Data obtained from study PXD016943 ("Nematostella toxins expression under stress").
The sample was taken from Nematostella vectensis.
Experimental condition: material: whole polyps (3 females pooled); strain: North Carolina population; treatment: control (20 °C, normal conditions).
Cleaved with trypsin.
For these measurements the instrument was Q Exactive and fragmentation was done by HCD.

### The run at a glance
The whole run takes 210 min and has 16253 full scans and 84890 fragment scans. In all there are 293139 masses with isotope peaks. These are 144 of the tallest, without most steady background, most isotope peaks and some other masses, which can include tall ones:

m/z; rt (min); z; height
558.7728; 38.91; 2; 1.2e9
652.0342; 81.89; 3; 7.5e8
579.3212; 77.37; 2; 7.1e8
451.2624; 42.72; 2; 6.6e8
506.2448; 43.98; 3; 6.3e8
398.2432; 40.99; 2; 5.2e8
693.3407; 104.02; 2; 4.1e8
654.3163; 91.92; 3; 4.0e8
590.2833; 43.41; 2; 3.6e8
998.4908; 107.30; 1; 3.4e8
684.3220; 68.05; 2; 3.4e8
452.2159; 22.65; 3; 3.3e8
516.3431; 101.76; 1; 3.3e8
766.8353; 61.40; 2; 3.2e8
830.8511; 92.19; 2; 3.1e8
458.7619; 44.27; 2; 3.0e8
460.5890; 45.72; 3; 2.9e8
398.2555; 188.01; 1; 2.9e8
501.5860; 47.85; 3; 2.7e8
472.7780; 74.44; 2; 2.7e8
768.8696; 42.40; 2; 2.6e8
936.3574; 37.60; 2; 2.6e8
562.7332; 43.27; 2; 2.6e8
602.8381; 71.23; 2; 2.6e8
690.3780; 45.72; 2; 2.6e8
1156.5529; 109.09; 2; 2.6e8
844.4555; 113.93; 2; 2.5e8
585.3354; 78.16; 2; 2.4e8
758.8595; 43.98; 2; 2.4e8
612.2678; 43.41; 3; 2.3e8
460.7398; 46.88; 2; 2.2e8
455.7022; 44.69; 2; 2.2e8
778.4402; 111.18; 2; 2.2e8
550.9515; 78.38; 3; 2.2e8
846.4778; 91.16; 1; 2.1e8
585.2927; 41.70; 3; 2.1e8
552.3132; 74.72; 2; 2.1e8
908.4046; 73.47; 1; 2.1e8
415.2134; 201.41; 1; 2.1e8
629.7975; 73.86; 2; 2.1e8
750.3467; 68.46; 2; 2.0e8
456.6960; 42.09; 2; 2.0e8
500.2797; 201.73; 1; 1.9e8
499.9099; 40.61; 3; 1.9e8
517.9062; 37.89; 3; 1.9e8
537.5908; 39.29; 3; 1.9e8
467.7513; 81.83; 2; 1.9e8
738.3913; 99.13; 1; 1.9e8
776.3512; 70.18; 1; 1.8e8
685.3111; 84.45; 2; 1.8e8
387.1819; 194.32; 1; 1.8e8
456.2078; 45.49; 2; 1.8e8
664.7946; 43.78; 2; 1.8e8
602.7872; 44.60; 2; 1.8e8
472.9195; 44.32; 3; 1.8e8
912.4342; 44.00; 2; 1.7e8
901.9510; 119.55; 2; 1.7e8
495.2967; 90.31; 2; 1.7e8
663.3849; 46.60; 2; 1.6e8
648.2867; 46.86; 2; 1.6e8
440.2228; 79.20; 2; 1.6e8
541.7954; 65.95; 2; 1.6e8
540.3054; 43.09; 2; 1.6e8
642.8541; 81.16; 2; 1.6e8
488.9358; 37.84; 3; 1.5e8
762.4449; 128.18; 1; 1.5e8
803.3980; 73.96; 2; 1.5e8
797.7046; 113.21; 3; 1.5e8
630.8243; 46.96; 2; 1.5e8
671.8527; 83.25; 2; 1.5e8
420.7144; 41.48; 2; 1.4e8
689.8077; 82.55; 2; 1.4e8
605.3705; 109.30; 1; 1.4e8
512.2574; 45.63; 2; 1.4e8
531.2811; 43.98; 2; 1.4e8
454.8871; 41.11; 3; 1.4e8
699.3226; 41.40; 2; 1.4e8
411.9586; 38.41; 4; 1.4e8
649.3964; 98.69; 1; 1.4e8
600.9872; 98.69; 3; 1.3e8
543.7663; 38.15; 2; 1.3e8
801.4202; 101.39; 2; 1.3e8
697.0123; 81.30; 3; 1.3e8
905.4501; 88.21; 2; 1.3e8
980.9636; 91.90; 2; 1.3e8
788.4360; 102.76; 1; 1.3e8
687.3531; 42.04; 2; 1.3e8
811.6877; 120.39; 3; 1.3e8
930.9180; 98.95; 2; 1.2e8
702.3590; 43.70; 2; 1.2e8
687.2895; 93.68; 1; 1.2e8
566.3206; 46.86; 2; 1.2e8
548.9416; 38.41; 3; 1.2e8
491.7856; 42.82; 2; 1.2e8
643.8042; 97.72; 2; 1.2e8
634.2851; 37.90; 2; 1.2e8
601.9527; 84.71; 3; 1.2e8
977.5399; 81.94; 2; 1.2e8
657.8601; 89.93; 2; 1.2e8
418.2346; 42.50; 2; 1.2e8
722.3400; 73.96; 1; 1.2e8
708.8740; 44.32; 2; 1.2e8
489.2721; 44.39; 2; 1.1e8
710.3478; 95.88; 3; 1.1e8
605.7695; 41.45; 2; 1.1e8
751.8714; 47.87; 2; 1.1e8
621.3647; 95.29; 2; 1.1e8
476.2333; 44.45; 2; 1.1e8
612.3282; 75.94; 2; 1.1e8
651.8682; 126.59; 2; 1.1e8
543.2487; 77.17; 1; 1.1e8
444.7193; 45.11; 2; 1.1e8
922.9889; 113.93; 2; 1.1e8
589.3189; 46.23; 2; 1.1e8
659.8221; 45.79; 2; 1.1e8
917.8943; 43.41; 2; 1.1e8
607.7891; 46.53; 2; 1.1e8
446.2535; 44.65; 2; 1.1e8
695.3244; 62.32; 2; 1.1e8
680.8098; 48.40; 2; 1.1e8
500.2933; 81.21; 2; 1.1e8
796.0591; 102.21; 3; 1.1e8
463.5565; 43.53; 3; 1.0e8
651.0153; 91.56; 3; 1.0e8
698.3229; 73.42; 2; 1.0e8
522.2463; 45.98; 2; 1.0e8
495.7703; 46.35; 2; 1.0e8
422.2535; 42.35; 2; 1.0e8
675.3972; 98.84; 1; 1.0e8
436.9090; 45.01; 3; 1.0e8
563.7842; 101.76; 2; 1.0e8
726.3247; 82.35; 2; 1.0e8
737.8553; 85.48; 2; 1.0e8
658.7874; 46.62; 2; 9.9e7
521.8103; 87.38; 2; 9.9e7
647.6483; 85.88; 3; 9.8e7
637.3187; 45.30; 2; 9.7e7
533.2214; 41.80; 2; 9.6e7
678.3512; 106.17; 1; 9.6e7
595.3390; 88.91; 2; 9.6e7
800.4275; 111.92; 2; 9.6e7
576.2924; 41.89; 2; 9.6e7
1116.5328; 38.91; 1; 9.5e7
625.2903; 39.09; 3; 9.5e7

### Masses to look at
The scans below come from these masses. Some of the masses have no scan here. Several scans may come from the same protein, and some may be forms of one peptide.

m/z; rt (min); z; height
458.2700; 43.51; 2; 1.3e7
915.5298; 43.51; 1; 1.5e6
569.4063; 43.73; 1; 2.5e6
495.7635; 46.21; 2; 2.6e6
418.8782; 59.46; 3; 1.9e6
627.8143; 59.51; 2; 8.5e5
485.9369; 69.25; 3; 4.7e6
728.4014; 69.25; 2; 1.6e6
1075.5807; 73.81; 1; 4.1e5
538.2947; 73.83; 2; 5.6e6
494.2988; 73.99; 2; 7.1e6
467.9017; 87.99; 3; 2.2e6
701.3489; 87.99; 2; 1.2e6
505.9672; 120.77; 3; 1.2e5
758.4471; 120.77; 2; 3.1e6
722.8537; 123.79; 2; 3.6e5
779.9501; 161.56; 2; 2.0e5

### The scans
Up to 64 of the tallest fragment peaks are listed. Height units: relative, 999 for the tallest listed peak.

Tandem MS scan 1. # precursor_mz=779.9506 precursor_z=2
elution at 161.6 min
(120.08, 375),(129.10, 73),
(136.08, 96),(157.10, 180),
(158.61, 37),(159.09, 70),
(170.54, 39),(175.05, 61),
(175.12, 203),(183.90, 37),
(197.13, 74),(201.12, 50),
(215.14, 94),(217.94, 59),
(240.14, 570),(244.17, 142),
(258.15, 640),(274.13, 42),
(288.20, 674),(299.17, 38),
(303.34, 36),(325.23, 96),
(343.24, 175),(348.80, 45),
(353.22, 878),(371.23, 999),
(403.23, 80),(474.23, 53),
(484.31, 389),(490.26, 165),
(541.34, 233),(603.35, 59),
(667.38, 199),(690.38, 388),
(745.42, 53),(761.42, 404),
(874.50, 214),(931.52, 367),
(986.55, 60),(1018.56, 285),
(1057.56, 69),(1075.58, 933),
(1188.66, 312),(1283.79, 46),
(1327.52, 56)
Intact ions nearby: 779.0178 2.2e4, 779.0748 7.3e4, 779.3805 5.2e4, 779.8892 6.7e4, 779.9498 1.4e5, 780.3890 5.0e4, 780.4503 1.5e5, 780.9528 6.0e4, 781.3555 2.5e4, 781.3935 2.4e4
Likeliest peptide: (carb)-LTLLGSGLASISDIR (confidence 90%)
Protein: VWFA domain-containing protein (NEMVEDRAFT_v1g242423, A7S2L7)
Ion assignments:
| m/z | ion |
|---|---|
| 129.10 | a1 |
| 157.10 | b1 |
| 175.12 | y1 |
| 197.13 | int TL-H2O |
| 201.12 | int SI |
| 215.14 | int TL |
| 240.14 | b2-H2O |
| 258.15 | b2 |
| 288.20 | y2 |
| 343.24 | a3 |
| 353.22 | b3-H2O |
| 371.23 | b3 |
| 403.23 | y3 |
| 484.31 | b4 |
| 490.26 | y4 |
| 541.34 | b5 |
| 603.35 | y5 |
| 667.38 | b7-H2O |
| 690.38 | y6 |
| 761.42 | y7 |
| 874.50 | y8 |
| 931.52 | y9 |
| 1018.56 | y10 |
| 1057.56 | y11-H2O |
| 1075.58 | y11 |
| 1188.66 | y12 |

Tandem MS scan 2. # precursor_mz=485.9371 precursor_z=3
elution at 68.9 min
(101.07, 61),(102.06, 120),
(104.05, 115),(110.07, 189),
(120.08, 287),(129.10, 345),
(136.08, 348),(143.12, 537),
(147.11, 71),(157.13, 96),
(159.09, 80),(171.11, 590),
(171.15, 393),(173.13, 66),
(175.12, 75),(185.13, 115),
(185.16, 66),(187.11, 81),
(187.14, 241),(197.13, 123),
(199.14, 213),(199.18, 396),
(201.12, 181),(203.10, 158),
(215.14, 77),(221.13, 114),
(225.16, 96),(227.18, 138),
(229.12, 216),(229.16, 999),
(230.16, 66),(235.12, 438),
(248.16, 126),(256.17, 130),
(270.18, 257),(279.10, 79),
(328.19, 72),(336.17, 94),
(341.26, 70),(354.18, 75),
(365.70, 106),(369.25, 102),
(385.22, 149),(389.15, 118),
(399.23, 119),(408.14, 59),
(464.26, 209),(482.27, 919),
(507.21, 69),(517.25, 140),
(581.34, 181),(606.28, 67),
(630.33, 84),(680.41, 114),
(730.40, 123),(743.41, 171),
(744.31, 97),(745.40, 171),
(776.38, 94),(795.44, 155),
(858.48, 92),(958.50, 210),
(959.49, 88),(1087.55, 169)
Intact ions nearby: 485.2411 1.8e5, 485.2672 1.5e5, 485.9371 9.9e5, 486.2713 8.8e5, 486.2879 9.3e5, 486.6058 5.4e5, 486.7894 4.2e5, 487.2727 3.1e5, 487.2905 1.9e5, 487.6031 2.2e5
Likeliest peptide: VAVVEYDVVPHTK (confidence 99%)
Protein: VWFA domain-containing protein (NEMVEDRAFT_v1g242423, A7S2L7)
Ion assignments:
| m/z | ion |
|---|---|
| 102.06 | immonium E |
| 110.07 | immonium H |
| 129.10 | y1-H2O |
| 136.08 | immonium Y |
| 143.12 | a2 |
| 147.11 | y1 |
| 171.11 | b2 |
| 248.16 | y2 |
| 270.18 | b3 |
| 328.19 | int VVE |
| 336.17 | int PHT |
| 341.26 | a4 |
| 369.25 | b4 |
| 385.22 | y3 |
| 399.23 | int AVVE |
| 408.14 | int EYD |
| 464.26 | y4-H2O |
| 482.27 | y4 |
| 507.21 | int VEYD |
| 581.34 | y5 |
| 680.41 | y6 |
| 776.38 | b7 |
| 795.44 | y7 |
| 958.50 | y8 |
| 1087.55 | y9 |

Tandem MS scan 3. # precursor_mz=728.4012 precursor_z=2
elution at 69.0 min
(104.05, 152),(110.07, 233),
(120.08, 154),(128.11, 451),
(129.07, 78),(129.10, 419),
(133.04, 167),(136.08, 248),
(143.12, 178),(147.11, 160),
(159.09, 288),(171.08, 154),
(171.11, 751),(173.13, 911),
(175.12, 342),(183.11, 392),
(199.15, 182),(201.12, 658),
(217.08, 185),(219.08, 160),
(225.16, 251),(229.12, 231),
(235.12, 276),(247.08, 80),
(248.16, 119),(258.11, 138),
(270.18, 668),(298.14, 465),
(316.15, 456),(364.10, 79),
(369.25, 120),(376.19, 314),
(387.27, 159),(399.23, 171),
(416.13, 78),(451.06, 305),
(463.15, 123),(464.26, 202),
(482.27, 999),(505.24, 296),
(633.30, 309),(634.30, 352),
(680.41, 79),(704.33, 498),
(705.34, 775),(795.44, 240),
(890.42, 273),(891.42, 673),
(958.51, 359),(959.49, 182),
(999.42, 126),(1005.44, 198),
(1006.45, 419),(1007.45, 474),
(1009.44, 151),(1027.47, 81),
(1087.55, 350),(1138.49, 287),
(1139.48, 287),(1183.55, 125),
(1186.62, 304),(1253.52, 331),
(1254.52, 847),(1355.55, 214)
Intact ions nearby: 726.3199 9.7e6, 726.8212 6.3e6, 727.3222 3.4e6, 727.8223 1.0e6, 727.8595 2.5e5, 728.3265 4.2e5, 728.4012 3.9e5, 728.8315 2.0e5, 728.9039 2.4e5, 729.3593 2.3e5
The same neutral mass as scan 2, in a different charge state and at about the same time. Shared peaks include scan 2's b4, y1, y2, y4, y6, y7, y8 and y9.
Likeliest peptide: VAVVEYDVVPHTK (confidence 99%)
Protein: VWFA domain-containing protein (NEMVEDRAFT_v1g242423, A7S2L7)
Ion assignments:
| m/z | ion |
|---|---|
| 110.07 | immonium H |
| 129.10 | y1-H2O |
| 136.08 | immonium Y |
| 143.12 | a2 |
| 147.11 | y1 |
| 171.11 | b2 |
| 248.16 | y2 |
| 270.18 | b3 |
| 369.25 | b4 |
| 399.23 | int AVVE |
| 464.26 | y4-H2O |
| 482.27 | y4 |
| 680.41 | y6 |
| 795.44 | y7 |
| 958.51 | y8 |
| 1087.55 | y9 |
| 1186.62 | y10 |

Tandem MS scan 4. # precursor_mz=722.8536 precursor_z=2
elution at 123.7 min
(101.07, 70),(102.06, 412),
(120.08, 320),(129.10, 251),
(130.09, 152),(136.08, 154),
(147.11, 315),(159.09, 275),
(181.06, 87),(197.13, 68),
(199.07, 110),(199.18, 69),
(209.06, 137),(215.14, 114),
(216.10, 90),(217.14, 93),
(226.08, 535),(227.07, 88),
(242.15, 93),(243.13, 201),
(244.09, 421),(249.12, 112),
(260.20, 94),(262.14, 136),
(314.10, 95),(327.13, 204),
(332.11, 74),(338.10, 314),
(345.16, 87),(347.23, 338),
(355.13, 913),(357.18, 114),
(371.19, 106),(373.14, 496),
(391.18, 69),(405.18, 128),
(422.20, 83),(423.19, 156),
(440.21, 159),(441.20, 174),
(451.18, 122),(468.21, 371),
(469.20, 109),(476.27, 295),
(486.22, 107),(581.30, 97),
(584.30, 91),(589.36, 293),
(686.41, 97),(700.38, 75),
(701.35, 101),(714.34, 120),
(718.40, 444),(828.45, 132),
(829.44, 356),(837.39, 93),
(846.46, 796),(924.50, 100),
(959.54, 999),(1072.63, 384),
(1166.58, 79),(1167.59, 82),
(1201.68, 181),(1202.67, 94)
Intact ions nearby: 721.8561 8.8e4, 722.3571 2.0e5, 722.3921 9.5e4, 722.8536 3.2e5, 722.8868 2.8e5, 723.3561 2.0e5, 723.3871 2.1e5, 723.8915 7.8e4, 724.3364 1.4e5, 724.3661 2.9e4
Likeliest peptide: (carb)-FLDRFDFAQDK (confidence 35%)
Protein: VWFA domain-containing protein (NEMVEDRAFT_v1g242423, A7S2L7), if the peptide is right
Ion assignments:
| m/z | ion |
|---|---|
| 101.07 | immonium Q |
| 120.08 | immonium F |
| 129.10 | y1-H2O |
| 130.09 | y1-NH3 |
| 147.11 | y1 |
| 262.14 | y2 |
| 714.34 | precursor-NH3 2+ |
| 837.39 | b6 |

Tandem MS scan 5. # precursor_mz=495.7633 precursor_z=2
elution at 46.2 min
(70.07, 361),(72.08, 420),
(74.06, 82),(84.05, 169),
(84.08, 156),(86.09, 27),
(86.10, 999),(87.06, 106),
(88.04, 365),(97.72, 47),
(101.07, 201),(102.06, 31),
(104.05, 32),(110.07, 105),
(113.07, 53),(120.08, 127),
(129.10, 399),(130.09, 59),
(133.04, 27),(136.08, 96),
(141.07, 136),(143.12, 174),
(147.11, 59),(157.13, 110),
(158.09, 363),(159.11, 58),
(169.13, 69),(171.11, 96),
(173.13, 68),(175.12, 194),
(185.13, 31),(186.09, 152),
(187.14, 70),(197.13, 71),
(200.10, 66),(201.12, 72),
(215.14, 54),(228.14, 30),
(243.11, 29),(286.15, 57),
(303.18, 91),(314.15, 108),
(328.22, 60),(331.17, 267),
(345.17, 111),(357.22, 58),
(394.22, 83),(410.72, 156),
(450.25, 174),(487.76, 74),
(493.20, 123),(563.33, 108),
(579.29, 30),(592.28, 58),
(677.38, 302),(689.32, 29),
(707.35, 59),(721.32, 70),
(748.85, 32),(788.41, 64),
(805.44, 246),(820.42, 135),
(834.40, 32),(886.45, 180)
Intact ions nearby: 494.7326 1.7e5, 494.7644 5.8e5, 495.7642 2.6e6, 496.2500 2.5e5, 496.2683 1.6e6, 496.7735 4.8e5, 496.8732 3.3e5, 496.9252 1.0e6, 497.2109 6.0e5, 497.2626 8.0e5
Likeliest peptide: NAQNLFQR (confidence 99%)
Protein: VWFA domain-containing protein (NEMVEDRAFT_v1g242423, A7S2L7)
Ion assignments:
| m/z | ion |
|---|---|
| 84.05 | immonium Q-NH3 |
| 86.10 | immonium L/I |
| 87.06 | a1 |
| 101.07 | immonium Q |
| 120.08 | immonium F |
| 158.09 | a2 |
| 175.12 | y1 |
| 186.09 | b2 |
| 286.15 | a3 |
| 303.18 | y2 |
| 314.15 | b3 |
| 450.25 | y3 |
| 563.33 | y4 |
| 677.38 | y5 |
| 788.41 | y6-NH3 |
| 805.44 | y6 |

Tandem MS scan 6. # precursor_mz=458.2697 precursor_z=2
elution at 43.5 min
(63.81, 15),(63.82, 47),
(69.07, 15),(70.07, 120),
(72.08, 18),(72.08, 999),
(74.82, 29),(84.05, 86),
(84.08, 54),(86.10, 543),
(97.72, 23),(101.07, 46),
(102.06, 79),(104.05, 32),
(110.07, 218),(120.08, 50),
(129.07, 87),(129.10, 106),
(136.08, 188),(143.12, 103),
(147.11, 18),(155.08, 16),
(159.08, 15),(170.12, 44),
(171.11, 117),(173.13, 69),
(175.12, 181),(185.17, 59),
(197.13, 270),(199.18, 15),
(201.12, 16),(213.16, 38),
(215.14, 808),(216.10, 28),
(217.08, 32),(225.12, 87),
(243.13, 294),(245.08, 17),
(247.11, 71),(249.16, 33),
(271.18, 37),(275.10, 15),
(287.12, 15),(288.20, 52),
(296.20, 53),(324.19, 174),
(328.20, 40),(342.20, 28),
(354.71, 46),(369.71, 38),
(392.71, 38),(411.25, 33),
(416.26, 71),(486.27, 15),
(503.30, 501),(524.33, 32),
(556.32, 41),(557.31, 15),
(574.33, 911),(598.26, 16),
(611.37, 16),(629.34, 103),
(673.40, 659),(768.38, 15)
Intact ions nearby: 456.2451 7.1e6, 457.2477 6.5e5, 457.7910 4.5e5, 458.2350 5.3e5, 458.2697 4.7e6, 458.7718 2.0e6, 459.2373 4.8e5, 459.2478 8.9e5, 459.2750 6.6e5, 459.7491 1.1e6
Likeliest peptide: EIVASQIR (confidence 99%)
Protein: VWFA domain-containing protein (NEMVEDRAFT_v1g242423, A7S2L7)
Ion assignments:
| m/z | ion |
|---|---|
| 72.08 | immonium V |
| 84.05 | immonium E-H2O |
| 86.10 | immonium L/I |
| 101.07 | immonium Q |
| 102.06 | a1 |
| 143.12 | int VA-CO |
| 159.08 | int AS |
| 171.11 | int VA |
| 175.12 | y1 |
| 185.17 | int IV-CO |
| 213.16 | int IV |
| 215.14 | a2 |
| 216.10 | int SQ |
| 225.12 | b2-H2O |
| 243.13 | b2 |
| 271.18 | y2-NH3 |
| 288.20 | y2 |
| 324.19 | b3-H2O |
| 328.20 | y6-H2O 2+ |
| 342.20 | b3 |
| 416.26 | y3 |
| 486.27 | y4-NH3 |
| 503.30 | y4 |
| 556.32 | y5-H2O |
| 574.33 | y5 |
| 673.40 | y6 |

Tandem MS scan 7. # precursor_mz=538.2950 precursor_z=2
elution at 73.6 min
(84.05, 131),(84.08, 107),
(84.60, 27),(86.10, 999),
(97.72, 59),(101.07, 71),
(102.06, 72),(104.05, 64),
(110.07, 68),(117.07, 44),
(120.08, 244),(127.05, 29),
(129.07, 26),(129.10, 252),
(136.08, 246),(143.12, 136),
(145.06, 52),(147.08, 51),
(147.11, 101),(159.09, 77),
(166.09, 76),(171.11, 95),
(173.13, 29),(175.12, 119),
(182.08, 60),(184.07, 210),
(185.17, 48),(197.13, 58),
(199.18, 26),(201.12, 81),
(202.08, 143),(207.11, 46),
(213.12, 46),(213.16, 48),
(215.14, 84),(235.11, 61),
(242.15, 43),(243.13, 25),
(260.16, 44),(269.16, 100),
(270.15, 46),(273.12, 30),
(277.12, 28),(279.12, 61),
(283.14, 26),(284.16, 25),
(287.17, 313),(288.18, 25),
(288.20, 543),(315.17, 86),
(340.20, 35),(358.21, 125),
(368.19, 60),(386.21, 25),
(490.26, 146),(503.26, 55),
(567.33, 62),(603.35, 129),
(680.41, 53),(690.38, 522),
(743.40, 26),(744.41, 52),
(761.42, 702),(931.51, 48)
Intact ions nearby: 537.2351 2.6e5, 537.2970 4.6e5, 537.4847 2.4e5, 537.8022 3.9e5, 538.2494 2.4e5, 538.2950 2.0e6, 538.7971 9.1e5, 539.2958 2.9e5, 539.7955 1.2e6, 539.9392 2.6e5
Compared with scan 1, the neutral mass is about 483.31 Da lighter. The peaks in common include that scan's y1, y2, y4, y5, y6 and y7.
Likeliest peptide: GSGLASISDIR (confidence 99%)
Protein: VWFA domain-containing protein (NEMVEDRAFT_v1g242423, A7S2L7)
Ion assignments:
| m/z | ion |
|---|---|
| 86.10 | immonium L/I |
| 117.07 | a2 |
| 127.05 | b2-H2O |
| 143.12 | int GL-CO |
| 145.06 | b2 |
| 171.11 | int GL |
| 173.13 | int SI-CO |
| 175.12 | y1 |
| 184.07 | b3-H2O |
| 201.12 | int SI |
| 202.08 | b3 |
| 242.15 | int GLA |
| 287.17 | a4 |
| 288.20 | y2 |
| 315.17 | b4 |
| 358.21 | a5 |
| 368.19 | b5-H2O |
| 386.21 | b5 |
| 490.26 | y4 |
| 603.35 | y5 |
| 690.38 | y6 |
| 743.40 | y7-H2O |
| 761.42 | y7 |

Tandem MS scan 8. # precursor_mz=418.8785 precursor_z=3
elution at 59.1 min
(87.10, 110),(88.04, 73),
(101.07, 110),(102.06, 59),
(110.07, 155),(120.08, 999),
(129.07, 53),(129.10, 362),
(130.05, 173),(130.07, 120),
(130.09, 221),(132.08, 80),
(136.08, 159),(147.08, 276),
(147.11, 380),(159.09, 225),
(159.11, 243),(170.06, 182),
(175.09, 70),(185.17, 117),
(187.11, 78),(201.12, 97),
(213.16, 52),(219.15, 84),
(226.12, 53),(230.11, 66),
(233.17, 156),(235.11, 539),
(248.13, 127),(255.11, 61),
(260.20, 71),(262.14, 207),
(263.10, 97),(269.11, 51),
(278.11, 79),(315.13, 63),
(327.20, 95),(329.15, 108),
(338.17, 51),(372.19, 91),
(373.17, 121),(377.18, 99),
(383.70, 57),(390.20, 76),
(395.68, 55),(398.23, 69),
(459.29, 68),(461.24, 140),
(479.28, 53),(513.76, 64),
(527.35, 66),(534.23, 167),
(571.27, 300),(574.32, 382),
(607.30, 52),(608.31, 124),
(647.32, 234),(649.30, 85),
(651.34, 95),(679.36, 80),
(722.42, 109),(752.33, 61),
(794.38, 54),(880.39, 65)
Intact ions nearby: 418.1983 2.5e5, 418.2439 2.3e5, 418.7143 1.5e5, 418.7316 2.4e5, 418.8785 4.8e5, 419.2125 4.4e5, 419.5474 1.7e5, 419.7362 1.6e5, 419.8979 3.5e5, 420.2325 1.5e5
Likeliest peptide: LDRFDFAQDK (confidence 99%)
Protein: VWFA domain-containing protein (NEMVEDRAFT_v1g242423, A7S2L7)
Ion assignments:
| m/z | ion |
|---|---|
| 88.04 | immonium D |
| 101.07 | immonium Q |
| 120.08 | immonium F |
| 129.10 | y1-H2O |
| 130.09 | y1-NH3 |
| 147.11 | y1 |
| 201.12 | a2 |
| 262.14 | y2 |
| 315.13 | int AQD |
| 372.19 | y3-H2O |
| 373.17 | y3-NH3 |
| 390.20 | y3 |
| 461.24 | y4 |
| 513.76 | y8 2+ |
| 571.27 | y9 2+ |
| 608.31 | y5 |
| 647.32 | b5 |
| 794.38 | b6 |

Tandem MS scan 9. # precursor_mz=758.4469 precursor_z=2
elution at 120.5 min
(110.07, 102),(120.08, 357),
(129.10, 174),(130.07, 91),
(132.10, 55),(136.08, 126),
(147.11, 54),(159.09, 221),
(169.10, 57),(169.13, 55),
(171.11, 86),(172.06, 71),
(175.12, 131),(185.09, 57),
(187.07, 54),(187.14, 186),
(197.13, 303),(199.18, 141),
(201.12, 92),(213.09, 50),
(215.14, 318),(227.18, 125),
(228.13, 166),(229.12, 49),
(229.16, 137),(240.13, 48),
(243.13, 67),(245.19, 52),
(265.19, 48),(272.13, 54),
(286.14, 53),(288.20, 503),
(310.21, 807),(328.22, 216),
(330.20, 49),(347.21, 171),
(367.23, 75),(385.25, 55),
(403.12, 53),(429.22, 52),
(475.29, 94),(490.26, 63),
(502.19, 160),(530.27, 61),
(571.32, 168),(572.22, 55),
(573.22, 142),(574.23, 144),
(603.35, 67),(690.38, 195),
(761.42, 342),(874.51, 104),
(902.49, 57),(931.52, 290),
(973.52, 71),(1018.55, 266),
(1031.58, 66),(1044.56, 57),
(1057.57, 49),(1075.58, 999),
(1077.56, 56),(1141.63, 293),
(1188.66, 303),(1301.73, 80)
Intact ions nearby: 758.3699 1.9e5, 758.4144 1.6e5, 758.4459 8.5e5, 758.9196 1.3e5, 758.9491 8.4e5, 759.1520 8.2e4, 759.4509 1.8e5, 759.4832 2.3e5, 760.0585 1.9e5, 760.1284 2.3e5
Relative to scan 1, this peptide measures about 43.01 Da lighter. Recurring here: that scan's y5, y6, y7, y8, y9, y10, y11 and y12. Moved by the same mass: scan 1's b2 to 215.14, b3 to 328.22.
Likeliest peptide: LTLLGSGLASISDIR (confidence 99%)
Protein: VWFA domain-containing protein (NEMVEDRAFT_v1g242423, A7S2L7)
Ion assignments:
| m/z | ion |
|---|---|
| 171.11 | int LG |
| 175.12 | y1 |
| 187.14 | a2 |
| 197.13 | b2-H2O |
| 199.18 | int LL-CO |
| 201.12 | int SI |
| 215.14 | b2 |
| 227.18 | int LL |
| 229.12 | int DI |
| 288.20 | y2 |
| 310.21 | b3-H2O |
| 328.22 | b3 |
| 385.25 | int TLLG |
| 490.26 | y4 |
| 603.35 | y5 |
| 690.38 | y6 |
| 761.42 | y7 |
| 874.51 | y8 |
| 931.52 | y9 |
| 1018.55 | y10 |
| 1057.57 | y11-H2O |
| 1075.58 | y11 |
| 1188.66 | y12 |

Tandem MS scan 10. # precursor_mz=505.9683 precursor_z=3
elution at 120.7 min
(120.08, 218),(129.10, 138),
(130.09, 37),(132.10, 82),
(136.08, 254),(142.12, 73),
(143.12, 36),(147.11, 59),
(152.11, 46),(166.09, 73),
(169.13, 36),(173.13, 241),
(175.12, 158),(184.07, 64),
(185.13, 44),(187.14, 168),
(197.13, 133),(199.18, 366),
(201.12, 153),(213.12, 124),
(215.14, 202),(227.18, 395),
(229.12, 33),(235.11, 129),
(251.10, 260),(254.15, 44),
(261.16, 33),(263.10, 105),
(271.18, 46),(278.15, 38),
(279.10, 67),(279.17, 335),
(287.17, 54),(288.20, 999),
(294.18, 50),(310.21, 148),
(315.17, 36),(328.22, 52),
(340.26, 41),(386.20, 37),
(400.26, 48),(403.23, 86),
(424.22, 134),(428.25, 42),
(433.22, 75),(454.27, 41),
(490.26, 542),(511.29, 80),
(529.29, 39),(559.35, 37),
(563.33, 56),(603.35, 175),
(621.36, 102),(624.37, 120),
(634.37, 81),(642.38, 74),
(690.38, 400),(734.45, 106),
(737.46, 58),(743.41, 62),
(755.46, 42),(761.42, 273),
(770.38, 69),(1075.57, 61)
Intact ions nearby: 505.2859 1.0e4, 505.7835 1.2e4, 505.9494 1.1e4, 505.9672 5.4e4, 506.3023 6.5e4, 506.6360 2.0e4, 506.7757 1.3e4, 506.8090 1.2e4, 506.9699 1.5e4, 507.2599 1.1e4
Same neutral mass as scan 9, in a different charge state and at about the same time. The peaks in common include that scan's b3, y1, y2, y4, y5, y6, y7 and y11.
Likeliest peptide: LTLLGSGLASISDIR (confidence 99%)
Protein: VWFA domain-containing protein (NEMVEDRAFT_v1g242423, A7S2L7)
Ion assignments:
| m/z | ion |
|---|---|
| 173.13 | int SI-CO |
| 175.12 | y1 |
| 185.13 | int LA |
| 187.14 | a2 |
| 197.13 | b2-H2O |
| 199.18 | int LL-CO |
| 201.12 | int SI |
| 215.14 | b2 |
| 227.18 | int LL |
| 229.12 | int DI |
| 271.18 | y2-NH3 |
| 288.20 | y2 |
| 310.21 | b3-H2O |
| 315.17 | int LGSG |
| 328.22 | b3 |
| 386.20 | y3-NH3 |
| 403.23 | y3 |
| 490.26 | y4 |
| 603.35 | y5 |
| 624.37 | b7-H2O |
| 642.38 | b7 |
| 690.38 | y6 |
| 737.46 | b8-H2O |
| 743.41 | y7-H2O |
| 755.46 | b8 |
| 761.42 | y7 |
| 1075.57 | y11 |

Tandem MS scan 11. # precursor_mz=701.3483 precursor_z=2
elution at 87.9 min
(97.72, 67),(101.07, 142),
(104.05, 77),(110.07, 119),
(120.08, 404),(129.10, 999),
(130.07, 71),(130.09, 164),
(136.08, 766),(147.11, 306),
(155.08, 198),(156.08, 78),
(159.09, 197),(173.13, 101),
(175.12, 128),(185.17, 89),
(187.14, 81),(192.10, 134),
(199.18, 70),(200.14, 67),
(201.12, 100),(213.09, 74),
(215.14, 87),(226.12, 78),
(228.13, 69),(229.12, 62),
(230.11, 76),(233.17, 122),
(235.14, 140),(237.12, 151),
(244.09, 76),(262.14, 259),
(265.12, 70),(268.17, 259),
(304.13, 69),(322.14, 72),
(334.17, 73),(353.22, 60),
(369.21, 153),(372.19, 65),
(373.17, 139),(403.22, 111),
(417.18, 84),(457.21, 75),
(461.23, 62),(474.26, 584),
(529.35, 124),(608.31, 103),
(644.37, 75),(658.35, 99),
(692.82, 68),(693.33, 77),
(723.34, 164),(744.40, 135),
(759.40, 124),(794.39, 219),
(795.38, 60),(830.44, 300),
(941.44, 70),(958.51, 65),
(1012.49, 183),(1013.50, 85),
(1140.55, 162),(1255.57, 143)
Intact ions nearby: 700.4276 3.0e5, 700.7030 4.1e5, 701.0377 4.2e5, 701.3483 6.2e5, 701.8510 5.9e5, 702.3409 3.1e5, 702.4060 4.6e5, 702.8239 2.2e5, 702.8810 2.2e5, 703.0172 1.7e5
Compared with scan 8, this peptide measures about 147.07 Da heavier. The peaks in common include that scan's y1, y2, y4 and y5. Shifted by that mass: that scan's b5 to 794.39 (b6 here), b6 to 941.44 (b7 here).
Likeliest peptide: FLDRFDFAQDK (confidence 99%)
Protein: VWFA domain-containing protein (NEMVEDRAFT_v1g242423, A7S2L7)
Ion assignments:
| m/z | ion |
|---|---|
| 101.07 | immonium Q |
| 120.08 | immonium F |
| 129.10 | y1-H2O |
| 130.09 | y1-NH3 |
| 147.11 | y1 |
| 233.17 | a2 |
| 262.14 | y2 |
| 372.19 | y3-H2O |
| 373.17 | y3-NH3 |
| 461.23 | y4 |
| 608.31 | y5 |
| 692.82 | precursor-NH3 2+ |
| 693.33 | precursor-NH3 2+ iso1 |
| 723.34 | y6 |
| 794.39 | b6 |
| 941.44 | b7 |
| 1012.49 | b8 |
| 1140.55 | b9 |
| 1255.57 | b10 |

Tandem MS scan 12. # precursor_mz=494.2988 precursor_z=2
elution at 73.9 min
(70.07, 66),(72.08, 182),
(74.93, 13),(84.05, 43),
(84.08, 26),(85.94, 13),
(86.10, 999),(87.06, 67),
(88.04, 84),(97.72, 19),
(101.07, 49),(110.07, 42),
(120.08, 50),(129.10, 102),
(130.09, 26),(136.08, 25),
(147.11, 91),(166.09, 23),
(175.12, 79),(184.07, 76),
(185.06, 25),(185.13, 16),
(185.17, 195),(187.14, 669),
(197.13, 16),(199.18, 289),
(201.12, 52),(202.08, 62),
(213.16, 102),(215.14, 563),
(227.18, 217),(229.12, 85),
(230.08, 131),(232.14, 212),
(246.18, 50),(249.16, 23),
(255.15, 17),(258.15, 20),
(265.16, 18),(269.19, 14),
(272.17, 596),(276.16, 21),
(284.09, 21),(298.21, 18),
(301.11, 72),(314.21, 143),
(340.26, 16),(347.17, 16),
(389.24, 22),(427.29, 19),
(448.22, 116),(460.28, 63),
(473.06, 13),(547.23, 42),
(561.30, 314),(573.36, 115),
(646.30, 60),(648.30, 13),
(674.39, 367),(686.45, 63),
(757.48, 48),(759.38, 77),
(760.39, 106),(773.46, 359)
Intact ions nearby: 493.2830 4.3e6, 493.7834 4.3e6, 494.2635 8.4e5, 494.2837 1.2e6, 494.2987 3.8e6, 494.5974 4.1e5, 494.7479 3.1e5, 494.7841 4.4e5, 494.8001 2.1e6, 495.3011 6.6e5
Likeliest peptide: TLVIITDGR (confidence 99%)
Protein: VWFA domain-containing protein (NEMVEDRAFT_v1g242423, A7S2L7)
Ion assignments:
| m/z | ion |
|---|---|
| 72.08 | immonium V |
| 86.10 | immonium L/I |
| 88.04 | immonium D |
| 175.12 | y1 |
| 185.17 | int LV-CO |
| 187.14 | a2 |
| 197.13 | b2-H2O |
| 213.16 | int LV |
| 215.14 | b2 |
| 232.14 | y2 |
| 314.21 | b3 |
| 347.17 | y3 |
| 427.29 | b4 |
| 448.22 | y4 |
| 561.30 | y5 |
| 674.39 | y6 |
| 773.46 | y7 |
Further peaks fit a co-eluting peptide: LLIVC(cam)DPR (2+, m/z 493.28): b2 227.18, y2 272.17, b3 340.26, y4 547.23, y5 646.30, y6 759.38

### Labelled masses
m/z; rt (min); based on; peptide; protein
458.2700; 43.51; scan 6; EIVASQIR; VWFA domain-containing protein (A7S2L7)
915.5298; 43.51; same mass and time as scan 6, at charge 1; EIVASQIR; VWFA domain-containing protein (A7S2L7)
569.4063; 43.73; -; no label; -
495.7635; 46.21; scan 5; NAQNLFQR; VWFA domain-containing protein (A7S2L7)
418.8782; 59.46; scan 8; LDRFDFAQDK; VWFA domain-containing protein (A7S2L7)
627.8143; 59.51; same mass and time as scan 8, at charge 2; LDRFDFAQDK; VWFA domain-containing protein (A7S2L7)
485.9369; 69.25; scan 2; VAVVEYDVVPHTK; VWFA domain-containing protein (A7S2L7)
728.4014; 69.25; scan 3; VAVVEYDVVPHTK; VWFA domain-containing protein (A7S2L7)
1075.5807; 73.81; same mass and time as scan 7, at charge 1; GSGLASISDIR; VWFA domain-containing protein (A7S2L7)
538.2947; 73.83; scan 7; GSGLASISDIR; VWFA domain-containing protein (A7S2L7)
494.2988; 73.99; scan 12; TLVIITDGR; VWFA domain-containing protein (A7S2L7)
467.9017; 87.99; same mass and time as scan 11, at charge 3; FLDRFDFAQDK; VWFA domain-containing protein (A7S2L7)
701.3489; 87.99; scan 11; FLDRFDFAQDK; VWFA domain-containing protein (A7S2L7)
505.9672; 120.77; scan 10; LTLLGSGLASISDIR; VWFA domain-containing protein (A7S2L7)
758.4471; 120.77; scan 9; LTLLGSGLASISDIR; VWFA domain-containing protein (A7S2L7)
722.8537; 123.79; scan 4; (carb)-FLDRFDFAQDK (only a guess); VWFA domain-containing protein (A7S2L7), if the peptide is right
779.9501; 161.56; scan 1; (carb)-LTLLGSGLASISDIR; VWFA domain-containing protein (A7S2L7)

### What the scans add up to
- Scans 1, 2, 3, 5, 6, 7, 8, 9, 10, 11 and 12: 8 peptides of VWFA domain-containing protein (NEMVEDRAFT_v1g242423, A7S2L7). These scans cover residues 237-247, 250-285, 299-306 and 315-323 of its 398 residues. Scan 4 may belong here too.